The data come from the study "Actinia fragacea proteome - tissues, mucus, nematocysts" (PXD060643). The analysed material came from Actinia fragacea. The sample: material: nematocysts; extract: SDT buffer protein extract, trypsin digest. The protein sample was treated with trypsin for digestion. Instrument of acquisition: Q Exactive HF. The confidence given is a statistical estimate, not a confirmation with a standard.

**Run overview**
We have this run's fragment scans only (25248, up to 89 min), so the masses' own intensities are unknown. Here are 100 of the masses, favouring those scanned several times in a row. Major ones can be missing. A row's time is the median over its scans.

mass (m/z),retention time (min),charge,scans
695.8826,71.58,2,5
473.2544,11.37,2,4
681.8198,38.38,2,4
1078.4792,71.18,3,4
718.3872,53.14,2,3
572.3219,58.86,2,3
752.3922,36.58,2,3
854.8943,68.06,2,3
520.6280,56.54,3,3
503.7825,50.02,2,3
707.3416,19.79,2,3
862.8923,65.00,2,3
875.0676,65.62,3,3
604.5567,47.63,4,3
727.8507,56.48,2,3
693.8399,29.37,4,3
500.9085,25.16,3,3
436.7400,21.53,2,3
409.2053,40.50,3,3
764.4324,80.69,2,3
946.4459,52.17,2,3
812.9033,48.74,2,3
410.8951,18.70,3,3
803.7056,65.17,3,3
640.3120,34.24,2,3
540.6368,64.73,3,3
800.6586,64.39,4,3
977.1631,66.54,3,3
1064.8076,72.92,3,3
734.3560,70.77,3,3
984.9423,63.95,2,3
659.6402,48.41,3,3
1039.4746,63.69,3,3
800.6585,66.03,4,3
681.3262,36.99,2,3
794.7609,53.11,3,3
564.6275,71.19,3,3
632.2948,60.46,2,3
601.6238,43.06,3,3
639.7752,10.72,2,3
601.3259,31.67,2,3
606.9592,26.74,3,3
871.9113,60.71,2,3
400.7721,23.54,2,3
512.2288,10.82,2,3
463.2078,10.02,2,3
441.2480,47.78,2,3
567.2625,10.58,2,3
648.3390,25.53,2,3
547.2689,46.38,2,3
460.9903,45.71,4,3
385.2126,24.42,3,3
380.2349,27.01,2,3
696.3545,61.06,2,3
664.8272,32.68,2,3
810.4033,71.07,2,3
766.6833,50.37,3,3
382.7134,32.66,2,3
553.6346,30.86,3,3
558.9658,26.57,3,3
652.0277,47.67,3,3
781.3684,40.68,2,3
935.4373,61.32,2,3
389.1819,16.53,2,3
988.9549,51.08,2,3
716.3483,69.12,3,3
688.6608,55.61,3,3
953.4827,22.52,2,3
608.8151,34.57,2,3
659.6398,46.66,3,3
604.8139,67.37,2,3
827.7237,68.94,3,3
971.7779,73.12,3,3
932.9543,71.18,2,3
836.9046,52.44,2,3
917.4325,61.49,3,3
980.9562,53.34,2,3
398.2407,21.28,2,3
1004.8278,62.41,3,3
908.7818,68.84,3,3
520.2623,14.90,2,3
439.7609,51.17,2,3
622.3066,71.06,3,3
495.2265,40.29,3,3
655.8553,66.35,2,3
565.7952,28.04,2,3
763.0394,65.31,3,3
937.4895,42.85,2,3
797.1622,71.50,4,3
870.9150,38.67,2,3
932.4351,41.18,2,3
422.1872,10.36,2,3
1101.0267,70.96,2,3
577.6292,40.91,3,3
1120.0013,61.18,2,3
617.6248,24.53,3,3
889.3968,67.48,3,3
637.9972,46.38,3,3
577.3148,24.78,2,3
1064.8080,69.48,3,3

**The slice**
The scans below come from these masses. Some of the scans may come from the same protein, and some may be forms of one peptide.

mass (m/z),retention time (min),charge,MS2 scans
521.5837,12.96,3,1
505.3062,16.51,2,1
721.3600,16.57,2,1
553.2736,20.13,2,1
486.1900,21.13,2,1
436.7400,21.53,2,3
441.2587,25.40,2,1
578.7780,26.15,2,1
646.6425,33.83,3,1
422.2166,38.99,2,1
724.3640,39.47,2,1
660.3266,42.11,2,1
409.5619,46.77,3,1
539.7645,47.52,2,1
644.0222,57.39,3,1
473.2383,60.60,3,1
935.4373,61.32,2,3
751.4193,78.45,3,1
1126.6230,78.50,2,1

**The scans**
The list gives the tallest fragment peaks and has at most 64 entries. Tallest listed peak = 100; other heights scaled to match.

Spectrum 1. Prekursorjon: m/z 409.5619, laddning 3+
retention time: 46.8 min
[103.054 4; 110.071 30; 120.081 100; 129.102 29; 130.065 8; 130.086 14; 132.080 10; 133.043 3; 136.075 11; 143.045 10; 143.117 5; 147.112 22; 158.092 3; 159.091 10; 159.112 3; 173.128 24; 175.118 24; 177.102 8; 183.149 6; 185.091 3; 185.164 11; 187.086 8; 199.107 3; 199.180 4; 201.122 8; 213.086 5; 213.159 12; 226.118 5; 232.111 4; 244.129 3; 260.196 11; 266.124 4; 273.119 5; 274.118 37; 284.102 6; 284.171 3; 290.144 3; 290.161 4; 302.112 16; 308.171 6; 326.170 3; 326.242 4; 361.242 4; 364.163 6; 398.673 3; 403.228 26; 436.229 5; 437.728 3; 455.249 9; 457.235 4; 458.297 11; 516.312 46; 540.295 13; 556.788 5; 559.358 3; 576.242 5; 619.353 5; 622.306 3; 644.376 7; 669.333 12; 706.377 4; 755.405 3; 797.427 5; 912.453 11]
Proposed peptide: FGIHQWPTLK (confident, 99%)
Ions assigned:
  110.071 H immonium
  120.081 F immonium
  129.102 y1-H2O
  130.086 y1-NH3
  147.112 y1
  159.091 W immonium
  177.102 a2
  187.086 b2-H2O
  260.196 y2
  308.171 int. GIH
  361.242 y3
  436.229 int. GIHQ
  455.249 y7 2+
  458.297 y4
  644.376 y5
  755.405 y6-NH3

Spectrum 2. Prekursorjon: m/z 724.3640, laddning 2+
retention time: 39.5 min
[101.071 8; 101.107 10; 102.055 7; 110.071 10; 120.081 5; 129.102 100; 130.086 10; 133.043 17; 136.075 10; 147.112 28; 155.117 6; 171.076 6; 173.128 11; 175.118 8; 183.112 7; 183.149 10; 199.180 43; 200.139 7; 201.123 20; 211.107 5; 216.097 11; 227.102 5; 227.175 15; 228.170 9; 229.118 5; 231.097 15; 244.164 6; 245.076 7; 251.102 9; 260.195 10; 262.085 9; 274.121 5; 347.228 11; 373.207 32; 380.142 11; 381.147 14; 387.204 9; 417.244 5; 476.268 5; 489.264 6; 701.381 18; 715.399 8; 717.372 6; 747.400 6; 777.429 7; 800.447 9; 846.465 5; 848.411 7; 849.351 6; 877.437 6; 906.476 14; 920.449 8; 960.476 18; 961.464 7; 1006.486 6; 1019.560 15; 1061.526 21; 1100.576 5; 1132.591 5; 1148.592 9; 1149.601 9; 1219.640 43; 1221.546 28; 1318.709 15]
Proposed peptide: IIC(+57.02)TC(+57.02)VTNLPEK (fairly confident, 90%)
Ions assigned:
  101.107 K immonium
  102.055 E immonium
  129.102 y1-H2O
  130.086 y1-NH3
  133.043 C(cam) immonium
  147.112 y1
  199.180 a2
  227.175 b2
  373.207 y3
  387.204 b3
  701.381 y6
  800.447 y7
  960.476 y8
  1061.526 y9
  1221.546 y10

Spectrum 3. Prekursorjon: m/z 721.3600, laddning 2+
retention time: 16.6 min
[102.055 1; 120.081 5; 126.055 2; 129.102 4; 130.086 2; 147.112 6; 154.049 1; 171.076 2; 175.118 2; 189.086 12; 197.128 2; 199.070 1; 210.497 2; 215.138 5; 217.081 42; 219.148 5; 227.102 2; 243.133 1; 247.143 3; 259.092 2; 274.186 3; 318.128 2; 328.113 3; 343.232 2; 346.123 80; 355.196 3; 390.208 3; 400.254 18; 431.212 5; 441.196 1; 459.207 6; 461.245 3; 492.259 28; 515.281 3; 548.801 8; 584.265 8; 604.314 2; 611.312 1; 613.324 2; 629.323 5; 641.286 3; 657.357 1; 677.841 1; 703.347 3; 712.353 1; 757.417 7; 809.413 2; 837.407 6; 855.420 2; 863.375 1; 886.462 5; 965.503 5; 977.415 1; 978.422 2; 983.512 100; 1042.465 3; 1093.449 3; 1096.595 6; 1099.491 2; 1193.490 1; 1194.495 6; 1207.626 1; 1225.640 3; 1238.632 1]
Proposed peptide: no peptide assigned

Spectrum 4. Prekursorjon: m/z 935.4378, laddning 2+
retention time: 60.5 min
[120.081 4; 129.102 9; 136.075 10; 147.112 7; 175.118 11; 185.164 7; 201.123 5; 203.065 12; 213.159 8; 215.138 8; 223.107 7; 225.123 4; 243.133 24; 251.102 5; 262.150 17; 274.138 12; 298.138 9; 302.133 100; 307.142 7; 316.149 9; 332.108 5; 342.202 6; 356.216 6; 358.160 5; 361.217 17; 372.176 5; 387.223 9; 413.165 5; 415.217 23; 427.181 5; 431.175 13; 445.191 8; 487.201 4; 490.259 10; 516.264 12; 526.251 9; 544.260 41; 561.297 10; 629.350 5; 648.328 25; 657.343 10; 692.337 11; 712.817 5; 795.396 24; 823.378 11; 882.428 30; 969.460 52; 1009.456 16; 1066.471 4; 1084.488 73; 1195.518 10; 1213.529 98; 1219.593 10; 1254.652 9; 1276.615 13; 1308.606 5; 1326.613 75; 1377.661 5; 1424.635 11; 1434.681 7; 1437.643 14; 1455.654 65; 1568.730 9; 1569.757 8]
Proposed peptide: SDVIELEDSSFSAEVSR (confident, 99%)
Ions assigned:
  120.081 F immonium
  175.118 y1
  185.164 int. VI-CO
  203.065 b2
  213.159 int. VI
  215.138 int. IE-CO
  225.123 int. IE-H2O
  243.133 int. IE
  262.150 y2
  274.138 a3
  298.138 int. EVS-H2O
  302.133 b3
  316.149 int. EVS
  332.108 int. EDS
  342.202 int. VIE
  356.216 int. IEL
  358.160 int. LED
  361.217 y3
  372.176 int. ELE
  387.223 a4
  415.217 b4
  445.191 int. LEDS
  487.201 int. ELED
  490.259 y4
  516.264 a5
  526.251 b5-H2O
  544.260 b5
  561.297 y5
  629.350 a6
  648.328 y6
  657.343 b6
  795.396 y7
  882.428 y8
  969.460 y9
  1066.471 y10-H2O
  1084.488 y10
  1195.518 y11-H2O
  1213.529 y11
  1308.606 y12-H2O
  1326.613 y12
  1437.643 y13-H2O
  1455.654 y13
  1568.730 y14

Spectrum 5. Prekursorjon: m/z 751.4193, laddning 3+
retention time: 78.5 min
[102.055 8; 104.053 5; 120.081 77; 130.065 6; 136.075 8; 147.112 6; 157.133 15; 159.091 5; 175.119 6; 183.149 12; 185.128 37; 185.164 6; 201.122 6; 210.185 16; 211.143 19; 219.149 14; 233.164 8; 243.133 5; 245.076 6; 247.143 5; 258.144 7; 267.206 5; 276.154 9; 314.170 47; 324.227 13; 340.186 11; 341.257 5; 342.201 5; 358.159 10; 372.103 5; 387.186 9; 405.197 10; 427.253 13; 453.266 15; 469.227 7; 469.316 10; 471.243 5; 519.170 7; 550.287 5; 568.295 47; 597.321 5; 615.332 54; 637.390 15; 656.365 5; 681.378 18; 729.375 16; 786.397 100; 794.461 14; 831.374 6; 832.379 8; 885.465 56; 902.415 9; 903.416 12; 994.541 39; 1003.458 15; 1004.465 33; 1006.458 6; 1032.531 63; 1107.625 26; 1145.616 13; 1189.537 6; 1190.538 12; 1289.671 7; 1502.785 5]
Proposed peptide: LAELPLLEDLLFVGNPLEEK (confident, 99%)
Ions assigned:
  102.055 E immonium
  120.081 F immonium
  147.112 y1
  157.133 a2
  183.149 int. LP-CO
  185.128 b2
  211.143 int. LP
  219.149 int. FV-CO
  243.133 int. EL
  245.076 int. ED
  247.143 int. FV
  258.144 y2-H2O
  276.154 y2
  314.170 b3
  324.227 int. LPL
  340.186 int. ELP
  342.201 int. DLL
  358.159 int. LED
  387.186 y3-H2O
  405.197 y3
  427.253 b4
  453.266 int. ELPL
  469.227 int. PLEE
  471.243 int. LLED
  568.295 int. PLLED
  597.321 y5-H2O
  615.332 y5
  637.390 b6
  681.378 int. PLLEDL
  729.375 y6
  786.397 y7
  885.465 y8
  994.541 b9
  1032.531 y9
  1107.625 b10
  1145.616 y10

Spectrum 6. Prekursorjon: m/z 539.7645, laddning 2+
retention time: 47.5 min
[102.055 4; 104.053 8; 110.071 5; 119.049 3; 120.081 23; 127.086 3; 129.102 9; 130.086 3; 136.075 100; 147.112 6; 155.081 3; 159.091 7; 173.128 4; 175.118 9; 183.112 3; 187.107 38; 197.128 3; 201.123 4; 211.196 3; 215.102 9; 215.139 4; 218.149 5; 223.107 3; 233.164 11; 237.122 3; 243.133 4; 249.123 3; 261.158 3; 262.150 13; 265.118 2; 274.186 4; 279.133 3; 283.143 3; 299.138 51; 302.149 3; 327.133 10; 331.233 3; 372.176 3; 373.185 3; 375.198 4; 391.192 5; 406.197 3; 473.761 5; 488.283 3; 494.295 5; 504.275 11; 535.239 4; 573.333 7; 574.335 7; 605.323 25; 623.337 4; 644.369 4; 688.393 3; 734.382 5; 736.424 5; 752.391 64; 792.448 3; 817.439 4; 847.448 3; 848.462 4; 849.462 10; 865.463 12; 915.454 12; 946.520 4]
Proposed peptide: YYFTLESR (confident, 99%)
Ions assigned:
  102.055 E immonium
  120.081 F immonium
  136.075 Y immonium
  175.118 y1
  197.128 int. TL-H2O
  215.139 int. TL
  243.133 int. LE
  249.123 int. FT
  262.150 y2
  299.138 a2
  327.133 b2
  373.185 y3-H2O
  391.192 y3
  504.275 y4
  605.323 y5
  734.382 y6-H2O
  752.391 y6
  915.454 y7

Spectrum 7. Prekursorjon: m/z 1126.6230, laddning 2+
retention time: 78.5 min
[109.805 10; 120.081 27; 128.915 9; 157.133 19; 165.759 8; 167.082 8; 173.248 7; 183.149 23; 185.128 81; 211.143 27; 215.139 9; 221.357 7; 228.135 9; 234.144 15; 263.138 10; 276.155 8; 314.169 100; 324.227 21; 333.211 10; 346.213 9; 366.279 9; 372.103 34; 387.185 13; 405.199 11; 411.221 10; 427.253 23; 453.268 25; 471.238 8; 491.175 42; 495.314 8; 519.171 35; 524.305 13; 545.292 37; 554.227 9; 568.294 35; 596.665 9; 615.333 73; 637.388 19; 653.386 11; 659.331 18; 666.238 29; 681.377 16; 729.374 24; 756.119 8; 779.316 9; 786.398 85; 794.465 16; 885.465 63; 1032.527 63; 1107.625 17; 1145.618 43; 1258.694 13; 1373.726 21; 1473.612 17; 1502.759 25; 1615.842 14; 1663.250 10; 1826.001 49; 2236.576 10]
Same neutral mass as scan 5, at another charge and at about the same time. Shared peaks include scan 5's y2, y3, y5, y6, y7, y8, y9 and y10.
Proposed peptide: LAELPLLEDLLFVGNPLEEK (confident, 99%)
Ions assigned:
  120.081 F immonium
  157.133 a2
  183.149 int. LP-CO
  185.128 b2
  211.143 int. LP
  276.155 y2
  314.169 b3
  324.227 int. LPL
  387.185 y3-H2O
  405.199 y3
  411.221 int. AELP
  427.253 b4
  453.268 int. ELPL
  524.305 b5
  568.294 int. PLLED
  615.333 y5
  637.388 b6
  681.377 int. PLLEDL
  729.374 y6
  786.398 y7
  885.465 y8
  1032.527 y9
  1107.625 b10
  1145.618 y10
  1258.694 y11
  1373.726 y12
  1502.759 y13
  1615.842 y14
  1826.001 y16

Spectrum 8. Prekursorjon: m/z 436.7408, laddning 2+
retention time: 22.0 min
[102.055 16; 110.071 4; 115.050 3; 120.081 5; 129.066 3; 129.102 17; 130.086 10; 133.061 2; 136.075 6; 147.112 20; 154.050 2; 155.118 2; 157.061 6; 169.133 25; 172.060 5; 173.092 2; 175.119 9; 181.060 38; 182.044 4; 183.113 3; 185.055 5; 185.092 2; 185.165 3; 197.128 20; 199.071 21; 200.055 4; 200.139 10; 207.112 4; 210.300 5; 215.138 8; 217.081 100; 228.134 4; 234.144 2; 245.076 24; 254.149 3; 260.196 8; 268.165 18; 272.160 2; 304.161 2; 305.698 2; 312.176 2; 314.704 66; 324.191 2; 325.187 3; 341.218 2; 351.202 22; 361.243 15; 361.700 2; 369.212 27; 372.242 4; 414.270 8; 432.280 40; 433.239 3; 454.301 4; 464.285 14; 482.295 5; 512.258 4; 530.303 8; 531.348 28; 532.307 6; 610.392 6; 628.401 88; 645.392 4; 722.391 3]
Proposed peptide: DEPVATIK (confident, 99%)
Ions assigned:
  102.055 E immonium
  129.102 y1-H2O
  130.086 y1-NH3
  147.112 y1
  169.133 int. PV-CO
  173.092 int. AT
  197.128 int. PV
  215.138 int. TI
  217.081 a2
  245.076 b2
  254.149 int. VAT-H2O
  260.196 y2
  268.165 int. PVA
  272.160 int. VAT
  305.698 y6-H2O 2+
  314.704 y6 2+
  361.243 y3
  369.212 int. PVAT
  414.270 y4-H2O
  432.280 y4
  482.295 int. PVATI
  531.348 y5
  610.392 y6-H2O
  628.401 y6
Further peaks fit a co-eluting peptide: NLLVAQSK/2 at m/z 436.76, with b2 228.134, y2 234.144, b3 341.218, y4 433.239, y5 532.307, y6 645.392

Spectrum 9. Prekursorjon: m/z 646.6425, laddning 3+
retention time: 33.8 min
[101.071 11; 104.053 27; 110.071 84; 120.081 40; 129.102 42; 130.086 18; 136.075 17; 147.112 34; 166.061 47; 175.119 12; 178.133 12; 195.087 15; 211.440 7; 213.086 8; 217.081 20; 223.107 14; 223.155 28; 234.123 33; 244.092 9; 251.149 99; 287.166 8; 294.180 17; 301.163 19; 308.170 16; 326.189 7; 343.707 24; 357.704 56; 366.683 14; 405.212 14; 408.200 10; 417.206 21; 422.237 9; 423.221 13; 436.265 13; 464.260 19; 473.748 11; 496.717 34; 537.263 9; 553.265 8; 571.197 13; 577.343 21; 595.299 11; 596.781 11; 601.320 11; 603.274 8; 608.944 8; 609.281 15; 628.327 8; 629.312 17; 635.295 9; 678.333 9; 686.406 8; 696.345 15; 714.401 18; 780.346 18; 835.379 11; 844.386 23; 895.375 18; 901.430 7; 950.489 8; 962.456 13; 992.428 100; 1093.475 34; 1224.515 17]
Proposed peptide: LHGLVGHMTPDNEDQFK (confident, 99%)
Ions assigned:
  101.071 Q immonium
  104.053 M immonium
  110.071 H immonium
  120.081 F immonium
  129.102 y1-H2O
  130.086 y1-NH3
  147.112 y1
  195.087 int. HG
  213.086 int. PD
  223.155 a2
  244.092 int. NE
  251.149 b2
  294.180 y2
  308.170 b3
  357.704 b7 2+
  405.212 y3-NH3
  422.237 y3
  423.221 b8 2+
  473.748 b9 2+
  496.717 y8 2+
  537.263 y4
  571.197 int. PDNED
  577.343 b6
  608.944 y16 3+
  609.281 y16 3+ iso1
  686.406 a7
  714.401 b7
  780.346 y6
  835.379 y15-H2O 2+
  844.386 y15 2+
  895.375 y7
  992.428 y8
  1093.475 y9
  1224.515 y10

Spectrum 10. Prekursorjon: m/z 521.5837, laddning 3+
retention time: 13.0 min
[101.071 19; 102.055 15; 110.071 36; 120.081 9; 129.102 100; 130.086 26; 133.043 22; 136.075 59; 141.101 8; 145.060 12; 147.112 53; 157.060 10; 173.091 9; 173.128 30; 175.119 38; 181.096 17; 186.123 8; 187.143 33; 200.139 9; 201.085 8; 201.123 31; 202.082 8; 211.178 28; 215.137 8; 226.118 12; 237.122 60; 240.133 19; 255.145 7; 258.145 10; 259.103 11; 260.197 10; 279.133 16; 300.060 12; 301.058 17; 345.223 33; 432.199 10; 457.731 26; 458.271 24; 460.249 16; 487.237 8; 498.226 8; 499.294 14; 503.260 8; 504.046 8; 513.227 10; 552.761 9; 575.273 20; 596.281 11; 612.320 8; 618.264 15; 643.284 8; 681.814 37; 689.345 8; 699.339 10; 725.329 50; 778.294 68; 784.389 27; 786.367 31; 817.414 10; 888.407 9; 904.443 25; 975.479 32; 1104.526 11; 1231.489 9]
Proposed peptide: unassigned

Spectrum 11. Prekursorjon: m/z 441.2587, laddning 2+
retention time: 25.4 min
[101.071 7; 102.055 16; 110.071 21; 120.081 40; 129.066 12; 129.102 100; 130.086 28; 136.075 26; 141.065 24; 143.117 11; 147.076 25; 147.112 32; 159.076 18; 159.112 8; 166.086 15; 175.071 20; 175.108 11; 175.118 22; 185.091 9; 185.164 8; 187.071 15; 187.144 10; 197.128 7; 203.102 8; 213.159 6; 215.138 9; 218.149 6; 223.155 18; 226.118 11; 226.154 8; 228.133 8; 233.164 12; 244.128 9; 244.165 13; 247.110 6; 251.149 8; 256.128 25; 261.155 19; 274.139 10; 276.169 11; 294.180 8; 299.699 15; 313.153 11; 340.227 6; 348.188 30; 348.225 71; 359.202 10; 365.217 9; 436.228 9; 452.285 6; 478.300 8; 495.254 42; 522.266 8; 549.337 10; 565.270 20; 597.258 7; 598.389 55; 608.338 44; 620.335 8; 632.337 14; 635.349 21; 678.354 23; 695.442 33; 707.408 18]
Proposed peptide: ADPPVALAK (fairly confident, 95%)
Ions assigned:
  129.102 y1-H2O
  130.086 y1-NH3
  147.112 y1
  159.076 a2
  187.071 b2
  218.149 y2
  256.128 a3
  294.180 int. PPV
  299.699 y6 2+
  348.225 y7 2+
  365.217 int. PPVA
  452.285 int. PVALA
  478.300 int. PPVAL
  549.337 int. PPVALA
  598.389 y6
  695.442 y7

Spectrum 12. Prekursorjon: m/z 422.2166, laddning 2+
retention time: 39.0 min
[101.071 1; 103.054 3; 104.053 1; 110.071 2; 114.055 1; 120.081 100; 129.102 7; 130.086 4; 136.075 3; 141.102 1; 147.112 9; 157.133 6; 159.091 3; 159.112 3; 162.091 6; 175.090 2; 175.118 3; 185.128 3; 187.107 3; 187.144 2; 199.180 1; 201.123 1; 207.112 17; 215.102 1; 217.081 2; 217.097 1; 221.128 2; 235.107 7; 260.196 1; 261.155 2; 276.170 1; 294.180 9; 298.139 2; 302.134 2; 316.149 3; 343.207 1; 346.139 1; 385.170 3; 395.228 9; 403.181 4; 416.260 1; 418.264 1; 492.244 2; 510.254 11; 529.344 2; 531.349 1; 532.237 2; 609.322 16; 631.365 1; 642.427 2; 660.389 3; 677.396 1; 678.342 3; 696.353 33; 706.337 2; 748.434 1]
Proposed peptide: FSVDTFK (confident, 99%)
Ions assigned:
  120.081 F immonium
  129.102 y1-H2O
  130.086 y1-NH3
  147.112 y1
  159.112 int. SV-CO
  187.107 int. SV
  207.112 a2
  215.102 int. VD
  217.081 int. DT
  217.097 b2-H2O
  235.107 b2
  276.170 y2-H2O
  294.180 y2
  298.139 int. VDT-H2O
  302.134 int. SVD
  316.149 int. VDT
  395.228 y3
  403.181 int. SVDT
  492.244 y4-H2O
  510.254 y4
  532.237 b5-H2O
  609.322 y5
  678.342 y6-H2O
  696.353 y6

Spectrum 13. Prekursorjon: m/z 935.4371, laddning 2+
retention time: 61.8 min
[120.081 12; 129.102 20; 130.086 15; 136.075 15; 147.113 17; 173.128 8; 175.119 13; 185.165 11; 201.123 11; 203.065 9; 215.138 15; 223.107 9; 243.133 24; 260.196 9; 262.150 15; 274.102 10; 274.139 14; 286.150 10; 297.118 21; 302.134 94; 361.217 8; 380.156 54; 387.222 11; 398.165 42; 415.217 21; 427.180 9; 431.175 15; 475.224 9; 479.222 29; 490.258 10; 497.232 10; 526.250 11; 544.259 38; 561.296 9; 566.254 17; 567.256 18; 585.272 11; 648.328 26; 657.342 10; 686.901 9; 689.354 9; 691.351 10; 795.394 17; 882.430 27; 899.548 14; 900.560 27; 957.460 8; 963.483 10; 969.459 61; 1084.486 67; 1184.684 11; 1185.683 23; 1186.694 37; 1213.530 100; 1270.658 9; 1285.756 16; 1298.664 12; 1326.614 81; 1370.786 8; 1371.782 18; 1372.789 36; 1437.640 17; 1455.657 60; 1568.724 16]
The same precursor as scan 4. Recurring here: scan 4's y7, y8, y9, y10, y11, y12, y13 and y14.
Proposed peptide: SDVIELEDSSFSAEVSR (confident, 99%)
Ions assigned:
  120.081 F immonium
  175.119 y1
  203.065 b2
  215.138 int. IE-CO
  243.133 int. IE
  262.150 y2
  274.139 a3
  302.134 b3
  361.217 y3
  387.222 a4
  415.217 b4
  490.258 y4
  526.250 b5-H2O
  544.259 b5
  561.296 y5
  648.328 y6
  657.342 b6
  795.394 y7
  882.430 y8
  969.459 y9
  1084.486 y10
  1213.530 y11
  1326.614 y12
  1437.640 y13-H2O
  1455.657 y13
  1568.724 y14

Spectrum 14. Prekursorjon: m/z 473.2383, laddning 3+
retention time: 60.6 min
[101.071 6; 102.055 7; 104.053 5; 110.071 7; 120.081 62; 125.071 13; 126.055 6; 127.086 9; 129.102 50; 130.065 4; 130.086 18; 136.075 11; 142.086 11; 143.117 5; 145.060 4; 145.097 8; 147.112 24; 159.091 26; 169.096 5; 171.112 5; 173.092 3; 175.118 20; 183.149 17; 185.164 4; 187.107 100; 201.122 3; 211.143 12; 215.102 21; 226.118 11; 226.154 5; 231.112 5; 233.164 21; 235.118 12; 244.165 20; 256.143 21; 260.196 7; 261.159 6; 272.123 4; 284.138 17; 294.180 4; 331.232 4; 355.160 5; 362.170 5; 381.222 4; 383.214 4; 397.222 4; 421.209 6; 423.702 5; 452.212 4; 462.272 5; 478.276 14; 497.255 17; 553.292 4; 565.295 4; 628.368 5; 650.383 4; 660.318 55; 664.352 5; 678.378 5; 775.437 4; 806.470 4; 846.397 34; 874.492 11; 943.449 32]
Proposed peptide: DVFLPWYNAHR (confident, 99%)
Ions assigned:
  110.071 H immonium
  120.081 F immonium
  136.075 Y immonium
  159.091 W immonium
  175.118 y1
  183.149 int. LP-CO
  187.107 a2
  211.143 int. LP
  215.102 b2
  233.164 int. FL-CO
  256.143 int. PW-CO
  261.159 int. FL
  284.138 int. PW
  362.170 b3
  383.214 y3
  397.222 int. LPW
  423.702 y6 2+
  497.255 y4
  660.318 y5
  846.397 y6
  943.449 y7

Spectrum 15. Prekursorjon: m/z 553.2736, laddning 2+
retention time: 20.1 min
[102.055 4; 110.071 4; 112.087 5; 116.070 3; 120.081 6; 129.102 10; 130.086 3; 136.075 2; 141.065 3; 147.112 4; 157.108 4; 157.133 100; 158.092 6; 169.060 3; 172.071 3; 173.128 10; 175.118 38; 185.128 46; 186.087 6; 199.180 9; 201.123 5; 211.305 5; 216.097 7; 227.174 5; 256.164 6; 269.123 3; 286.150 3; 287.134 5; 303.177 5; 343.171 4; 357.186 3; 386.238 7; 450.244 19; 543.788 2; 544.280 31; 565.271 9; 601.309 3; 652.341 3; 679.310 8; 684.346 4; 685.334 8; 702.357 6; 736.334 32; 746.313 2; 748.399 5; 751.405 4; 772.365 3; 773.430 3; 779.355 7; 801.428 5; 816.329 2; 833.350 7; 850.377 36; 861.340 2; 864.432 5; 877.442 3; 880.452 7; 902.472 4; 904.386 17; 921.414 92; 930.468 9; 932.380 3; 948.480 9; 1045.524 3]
Proposed peptide: AIANGNDFQR (confident, 99%)
Ions assigned:
  112.087 R-NH3 immonium
  120.081 F immonium
  157.108 y1-H2O
  157.133 a2
  158.092 y1-NH3
  172.071 int. NG
  175.118 y1
  185.128 b2
  186.087 int. AN
  256.164 b3
  286.150 y2-NH3
  303.177 y2
  450.244 y3
  565.271 y4
  679.310 y5
  736.334 y6
  833.350 y7-NH3
  850.377 y7
  904.386 y8-NH3
  921.414 y8

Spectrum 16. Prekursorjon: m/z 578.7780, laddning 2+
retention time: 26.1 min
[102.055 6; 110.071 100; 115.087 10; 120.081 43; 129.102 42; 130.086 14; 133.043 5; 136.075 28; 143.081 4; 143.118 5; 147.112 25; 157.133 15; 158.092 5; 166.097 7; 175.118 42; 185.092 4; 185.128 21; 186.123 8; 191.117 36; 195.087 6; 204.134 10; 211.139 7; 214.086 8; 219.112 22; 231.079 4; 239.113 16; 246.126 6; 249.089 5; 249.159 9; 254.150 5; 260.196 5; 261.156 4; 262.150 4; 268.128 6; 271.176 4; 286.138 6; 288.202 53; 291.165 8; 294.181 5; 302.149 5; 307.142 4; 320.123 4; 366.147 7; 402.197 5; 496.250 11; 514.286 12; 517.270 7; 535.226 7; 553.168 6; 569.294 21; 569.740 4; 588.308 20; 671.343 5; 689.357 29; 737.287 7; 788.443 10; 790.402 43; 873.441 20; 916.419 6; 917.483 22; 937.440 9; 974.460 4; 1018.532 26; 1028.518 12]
Proposed peptide: AFM(+15.99)TTANDLR picked at isotope +1 (confident, 99%)
Ions assigned:
  120.081 F immonium
  158.092 y1-NH3
  175.118 y1
  191.117 a2
  219.112 b2
  271.176 y2-NH3
  288.202 y2
  302.149 b3-CH4SO
  366.147 b3
  517.270 y4
  588.308 y5
  671.343 y6-H2O
  689.357 y6
  790.402 y7
  873.441 y8-CH4SO
  937.440 y8

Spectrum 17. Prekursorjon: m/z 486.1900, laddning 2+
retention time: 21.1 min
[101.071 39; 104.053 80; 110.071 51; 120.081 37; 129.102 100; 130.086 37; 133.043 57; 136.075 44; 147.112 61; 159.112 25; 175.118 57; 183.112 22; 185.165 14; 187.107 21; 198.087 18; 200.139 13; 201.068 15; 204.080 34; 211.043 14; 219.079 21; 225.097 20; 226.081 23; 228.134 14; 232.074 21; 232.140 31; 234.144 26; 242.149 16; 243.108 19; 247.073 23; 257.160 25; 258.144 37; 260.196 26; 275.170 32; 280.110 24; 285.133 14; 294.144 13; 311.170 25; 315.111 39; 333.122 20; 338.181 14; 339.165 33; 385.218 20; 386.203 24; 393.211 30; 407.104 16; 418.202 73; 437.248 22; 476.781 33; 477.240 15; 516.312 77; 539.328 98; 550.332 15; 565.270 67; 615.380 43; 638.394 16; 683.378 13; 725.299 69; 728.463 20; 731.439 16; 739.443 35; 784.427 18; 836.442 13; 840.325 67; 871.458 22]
Proposed peptide: MDC(+57.02)FGEGR (confident, 99%)
Ions assigned:
  104.053 M immonium
  120.081 F immonium
  133.043 C(cam) immonium
  175.118 y1
  219.079 a2
  232.140 y2
  247.073 b2
  407.104 b3
  418.202 y4
  565.270 y5
  725.299 y6
  840.325 y7

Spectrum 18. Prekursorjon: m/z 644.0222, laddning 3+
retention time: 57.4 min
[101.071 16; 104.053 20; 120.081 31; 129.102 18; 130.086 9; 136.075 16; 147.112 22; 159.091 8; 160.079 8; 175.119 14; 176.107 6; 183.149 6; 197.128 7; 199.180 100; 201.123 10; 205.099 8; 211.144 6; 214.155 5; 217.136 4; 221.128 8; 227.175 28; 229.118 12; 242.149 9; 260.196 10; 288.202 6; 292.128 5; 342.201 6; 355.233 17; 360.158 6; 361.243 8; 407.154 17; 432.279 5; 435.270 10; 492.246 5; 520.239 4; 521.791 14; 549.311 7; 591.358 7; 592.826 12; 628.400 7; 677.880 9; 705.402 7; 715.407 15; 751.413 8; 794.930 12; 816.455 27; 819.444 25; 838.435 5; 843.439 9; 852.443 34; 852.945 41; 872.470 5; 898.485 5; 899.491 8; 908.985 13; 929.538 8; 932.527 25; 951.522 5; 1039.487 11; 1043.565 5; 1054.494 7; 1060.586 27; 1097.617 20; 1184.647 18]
Against scan 8, this peptide measures about 1057.58 Da heavier. Shared peaks include scan 8's y1, y2, y3, y4 and y6.
Proposed peptide: LLDSFGISPKDEPVATIK (confident, 99%)
Ions assigned:
  120.081 F immonium
  129.102 y1-H2O
  130.086 y1-NH3
  147.112 y1
  197.128 int. PV
  199.180 a2
  201.123 int. IS
  227.175 b2
  229.118 int. LD
  260.196 y2
  292.128 int. SFG
  342.201 b3
  361.243 y3
  407.154 int. DSFG
  432.279 y4
  549.311 y10 2+
  592.826 y11 2+
  628.400 y6
  677.880 y13 2+
  751.413 y14 2+
  794.930 y15 2+
  843.439 y16-H2O 2+
  852.443 y16 2+
  852.945 y16 2+ iso1
  872.470 y8
  908.985 y17 2+
  1097.617 y10
  1184.647 y11

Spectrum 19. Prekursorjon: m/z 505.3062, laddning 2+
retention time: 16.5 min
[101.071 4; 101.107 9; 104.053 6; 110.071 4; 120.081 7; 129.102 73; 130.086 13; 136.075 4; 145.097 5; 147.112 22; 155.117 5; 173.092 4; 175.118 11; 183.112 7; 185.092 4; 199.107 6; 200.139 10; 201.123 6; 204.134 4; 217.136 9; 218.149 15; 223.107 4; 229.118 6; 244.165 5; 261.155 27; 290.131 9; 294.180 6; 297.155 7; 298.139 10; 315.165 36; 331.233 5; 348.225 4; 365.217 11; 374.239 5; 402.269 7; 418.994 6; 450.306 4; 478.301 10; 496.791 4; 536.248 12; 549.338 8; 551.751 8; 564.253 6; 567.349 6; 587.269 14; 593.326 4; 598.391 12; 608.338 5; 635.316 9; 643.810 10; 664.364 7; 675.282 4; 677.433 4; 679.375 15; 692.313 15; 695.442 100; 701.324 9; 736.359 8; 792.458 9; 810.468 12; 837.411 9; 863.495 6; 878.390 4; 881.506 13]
Compared with scan 11, this peptide measures about 128.10 Da heavier. The peaks in common include that scan's y1, y2, y6, y7 and y7 2+. Shifted by that mass: that scan's b2 to 315.165 (b3 here).
Proposed peptide: KADPPVALAK (confident, 99%)
Ions assigned:
  101.107 a1
  129.102 y1-H2O
  130.086 y1-NH3
  147.112 y1
  183.112 b2-NH3
  200.139 b2
  201.123 y2-NH3
  218.149 y2
  294.180 int. PPV
  297.155 b3-H2O
  298.139 b3-NH3
  315.165 b3
  331.233 y3
  348.225 y7 2+
  365.217 int. PPVA
  402.269 y4
  478.301 int. PPVAL
  496.791 prec-NH3 2+
  549.338 int. PPVALA
  598.391 y6
  608.338 b6
  679.375 b7
  695.442 y7
  792.458 b8
  810.468 y8
  863.495 b9
  881.506 y9

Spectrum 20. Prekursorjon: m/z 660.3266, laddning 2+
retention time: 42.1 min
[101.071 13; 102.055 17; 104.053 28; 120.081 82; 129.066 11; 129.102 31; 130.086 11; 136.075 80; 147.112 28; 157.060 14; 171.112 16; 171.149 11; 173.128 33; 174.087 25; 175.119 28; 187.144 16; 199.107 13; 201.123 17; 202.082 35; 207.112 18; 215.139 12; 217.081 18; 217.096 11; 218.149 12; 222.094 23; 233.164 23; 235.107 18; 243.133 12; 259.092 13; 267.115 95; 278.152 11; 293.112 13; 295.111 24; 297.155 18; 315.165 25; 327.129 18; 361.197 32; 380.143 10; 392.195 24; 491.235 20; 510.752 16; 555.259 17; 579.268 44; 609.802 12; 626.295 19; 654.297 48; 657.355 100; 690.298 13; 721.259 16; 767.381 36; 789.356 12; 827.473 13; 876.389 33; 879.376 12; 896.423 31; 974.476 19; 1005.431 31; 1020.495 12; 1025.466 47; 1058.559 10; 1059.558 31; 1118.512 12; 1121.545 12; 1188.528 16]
Proposed peptide: FSEEGLPGGDIAK (fairly confident, 90%)
Ions assigned:
  102.055 E immonium
  120.081 F immonium
  129.102 y1-H2O
  130.086 y1-NH3
  147.112 y1
  201.123 y2-NH3
  207.112 a2
  217.096 b2-H2O
  218.149 y2
  235.107 b2
  657.355 y7
Further peaks fit a co-eluting peptide: NSLESYAYNMK/2 at m/z 660.30, with b2 202.082, y2 278.152, b3 315.165, y3 392.195, y4 555.259, y5 626.295, y6 789.356, y7 876.389, y8 1005.431, y9 1118.512

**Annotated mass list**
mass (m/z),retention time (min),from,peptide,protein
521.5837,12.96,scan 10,unknown,-
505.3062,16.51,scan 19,KADPPVALAK,Protein disulfide-isomerase (A0A6P8I7L6)
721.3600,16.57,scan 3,unknown,-
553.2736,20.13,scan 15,AIANGNDFQR,Protein disulfide-isomerase (A0A6P8I7L6)
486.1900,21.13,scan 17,MDC(+57.02)FGEGR,Protein disulfide-isomerase (A0A6P8I7L6)
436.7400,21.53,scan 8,DEPVATIK,Protein disulfide-isomerase (A0A6P8I7L6)
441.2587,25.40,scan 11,ADPPVALAK,Protein disulfide-isomerase (A0A6P8I7L6)
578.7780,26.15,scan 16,AFM(+15.99)TTANDLR picked at isotope +1,Protein disulfide-isomerase (A0A6P8I7L6)
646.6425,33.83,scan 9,LHGLVGHMTPDNEDQFK,Protein disulfide-isomerase (A0A6P8I7L6)
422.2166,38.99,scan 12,FSVDTFK,Protein disulfide-isomerase (A0A6P8I7L6)
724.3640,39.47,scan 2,IIC(+57.02)TC(+57.02)VTNLPEK,Nuclear cap-binding protein subunit 1 (A0A6P8J329)
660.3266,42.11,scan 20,FSEEGLPGGDIAK,Nuclear cap-binding protein subunit 1 (A0A6P8J329)
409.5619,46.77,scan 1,FGIHQWPTLK,Protein disulfide-isomerase (A0A6P8I7L6)
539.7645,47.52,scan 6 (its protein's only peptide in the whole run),YYFTLESR,Uncharacterized protein LOC116288635 (A0A6P8H4P1) (rests on one peptide)
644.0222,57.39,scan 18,LLDSFGISPKDEPVATIK,Protein disulfide-isomerase (A0A6P8I7L6)
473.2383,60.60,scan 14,DVFLPWYNAHR,"Isoleucine--tRNA ligase, cytoplasmic (A0A6P8GZZ4)"
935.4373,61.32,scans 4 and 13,SDVIELEDSSFSAEVSR,Protein disulfide-isomerase (A0A6P8I7L6)
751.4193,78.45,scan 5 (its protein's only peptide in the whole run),LAELPLLEDLLFVGNPLEEK,Dynein axonemal light chain 1 (A0A6P8I1M7) (rests on one peptide)
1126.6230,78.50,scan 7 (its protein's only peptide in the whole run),LAELPLLEDLLFVGNPLEEK,Dynein axonemal light chain 1 (A0A6P8I1M7) (rests on one peptide)

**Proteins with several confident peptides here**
- Scans 1, 4, 8, 9, 11, 12, 13, 15, 16, 17, 18 and 19: 11 peptides of Protein disulfide-isomerase (LOC116299976, A0A6P8I7L6, Actinia tenebrosa). These scans cover residues 694-701, 708-717, 810-826, 858-867, 956-965, 1024-1040, 1082-1109 and 1123-1129 of its 1286 residues.
- Scans 2 and 20: 2 peptides of Nuclear cap-binding protein subunit 1 (LOC116306115, A0A6P8J329, Actinia tenebrosa). These scans cover residues 73-84 and 489-501 of its 802 residues.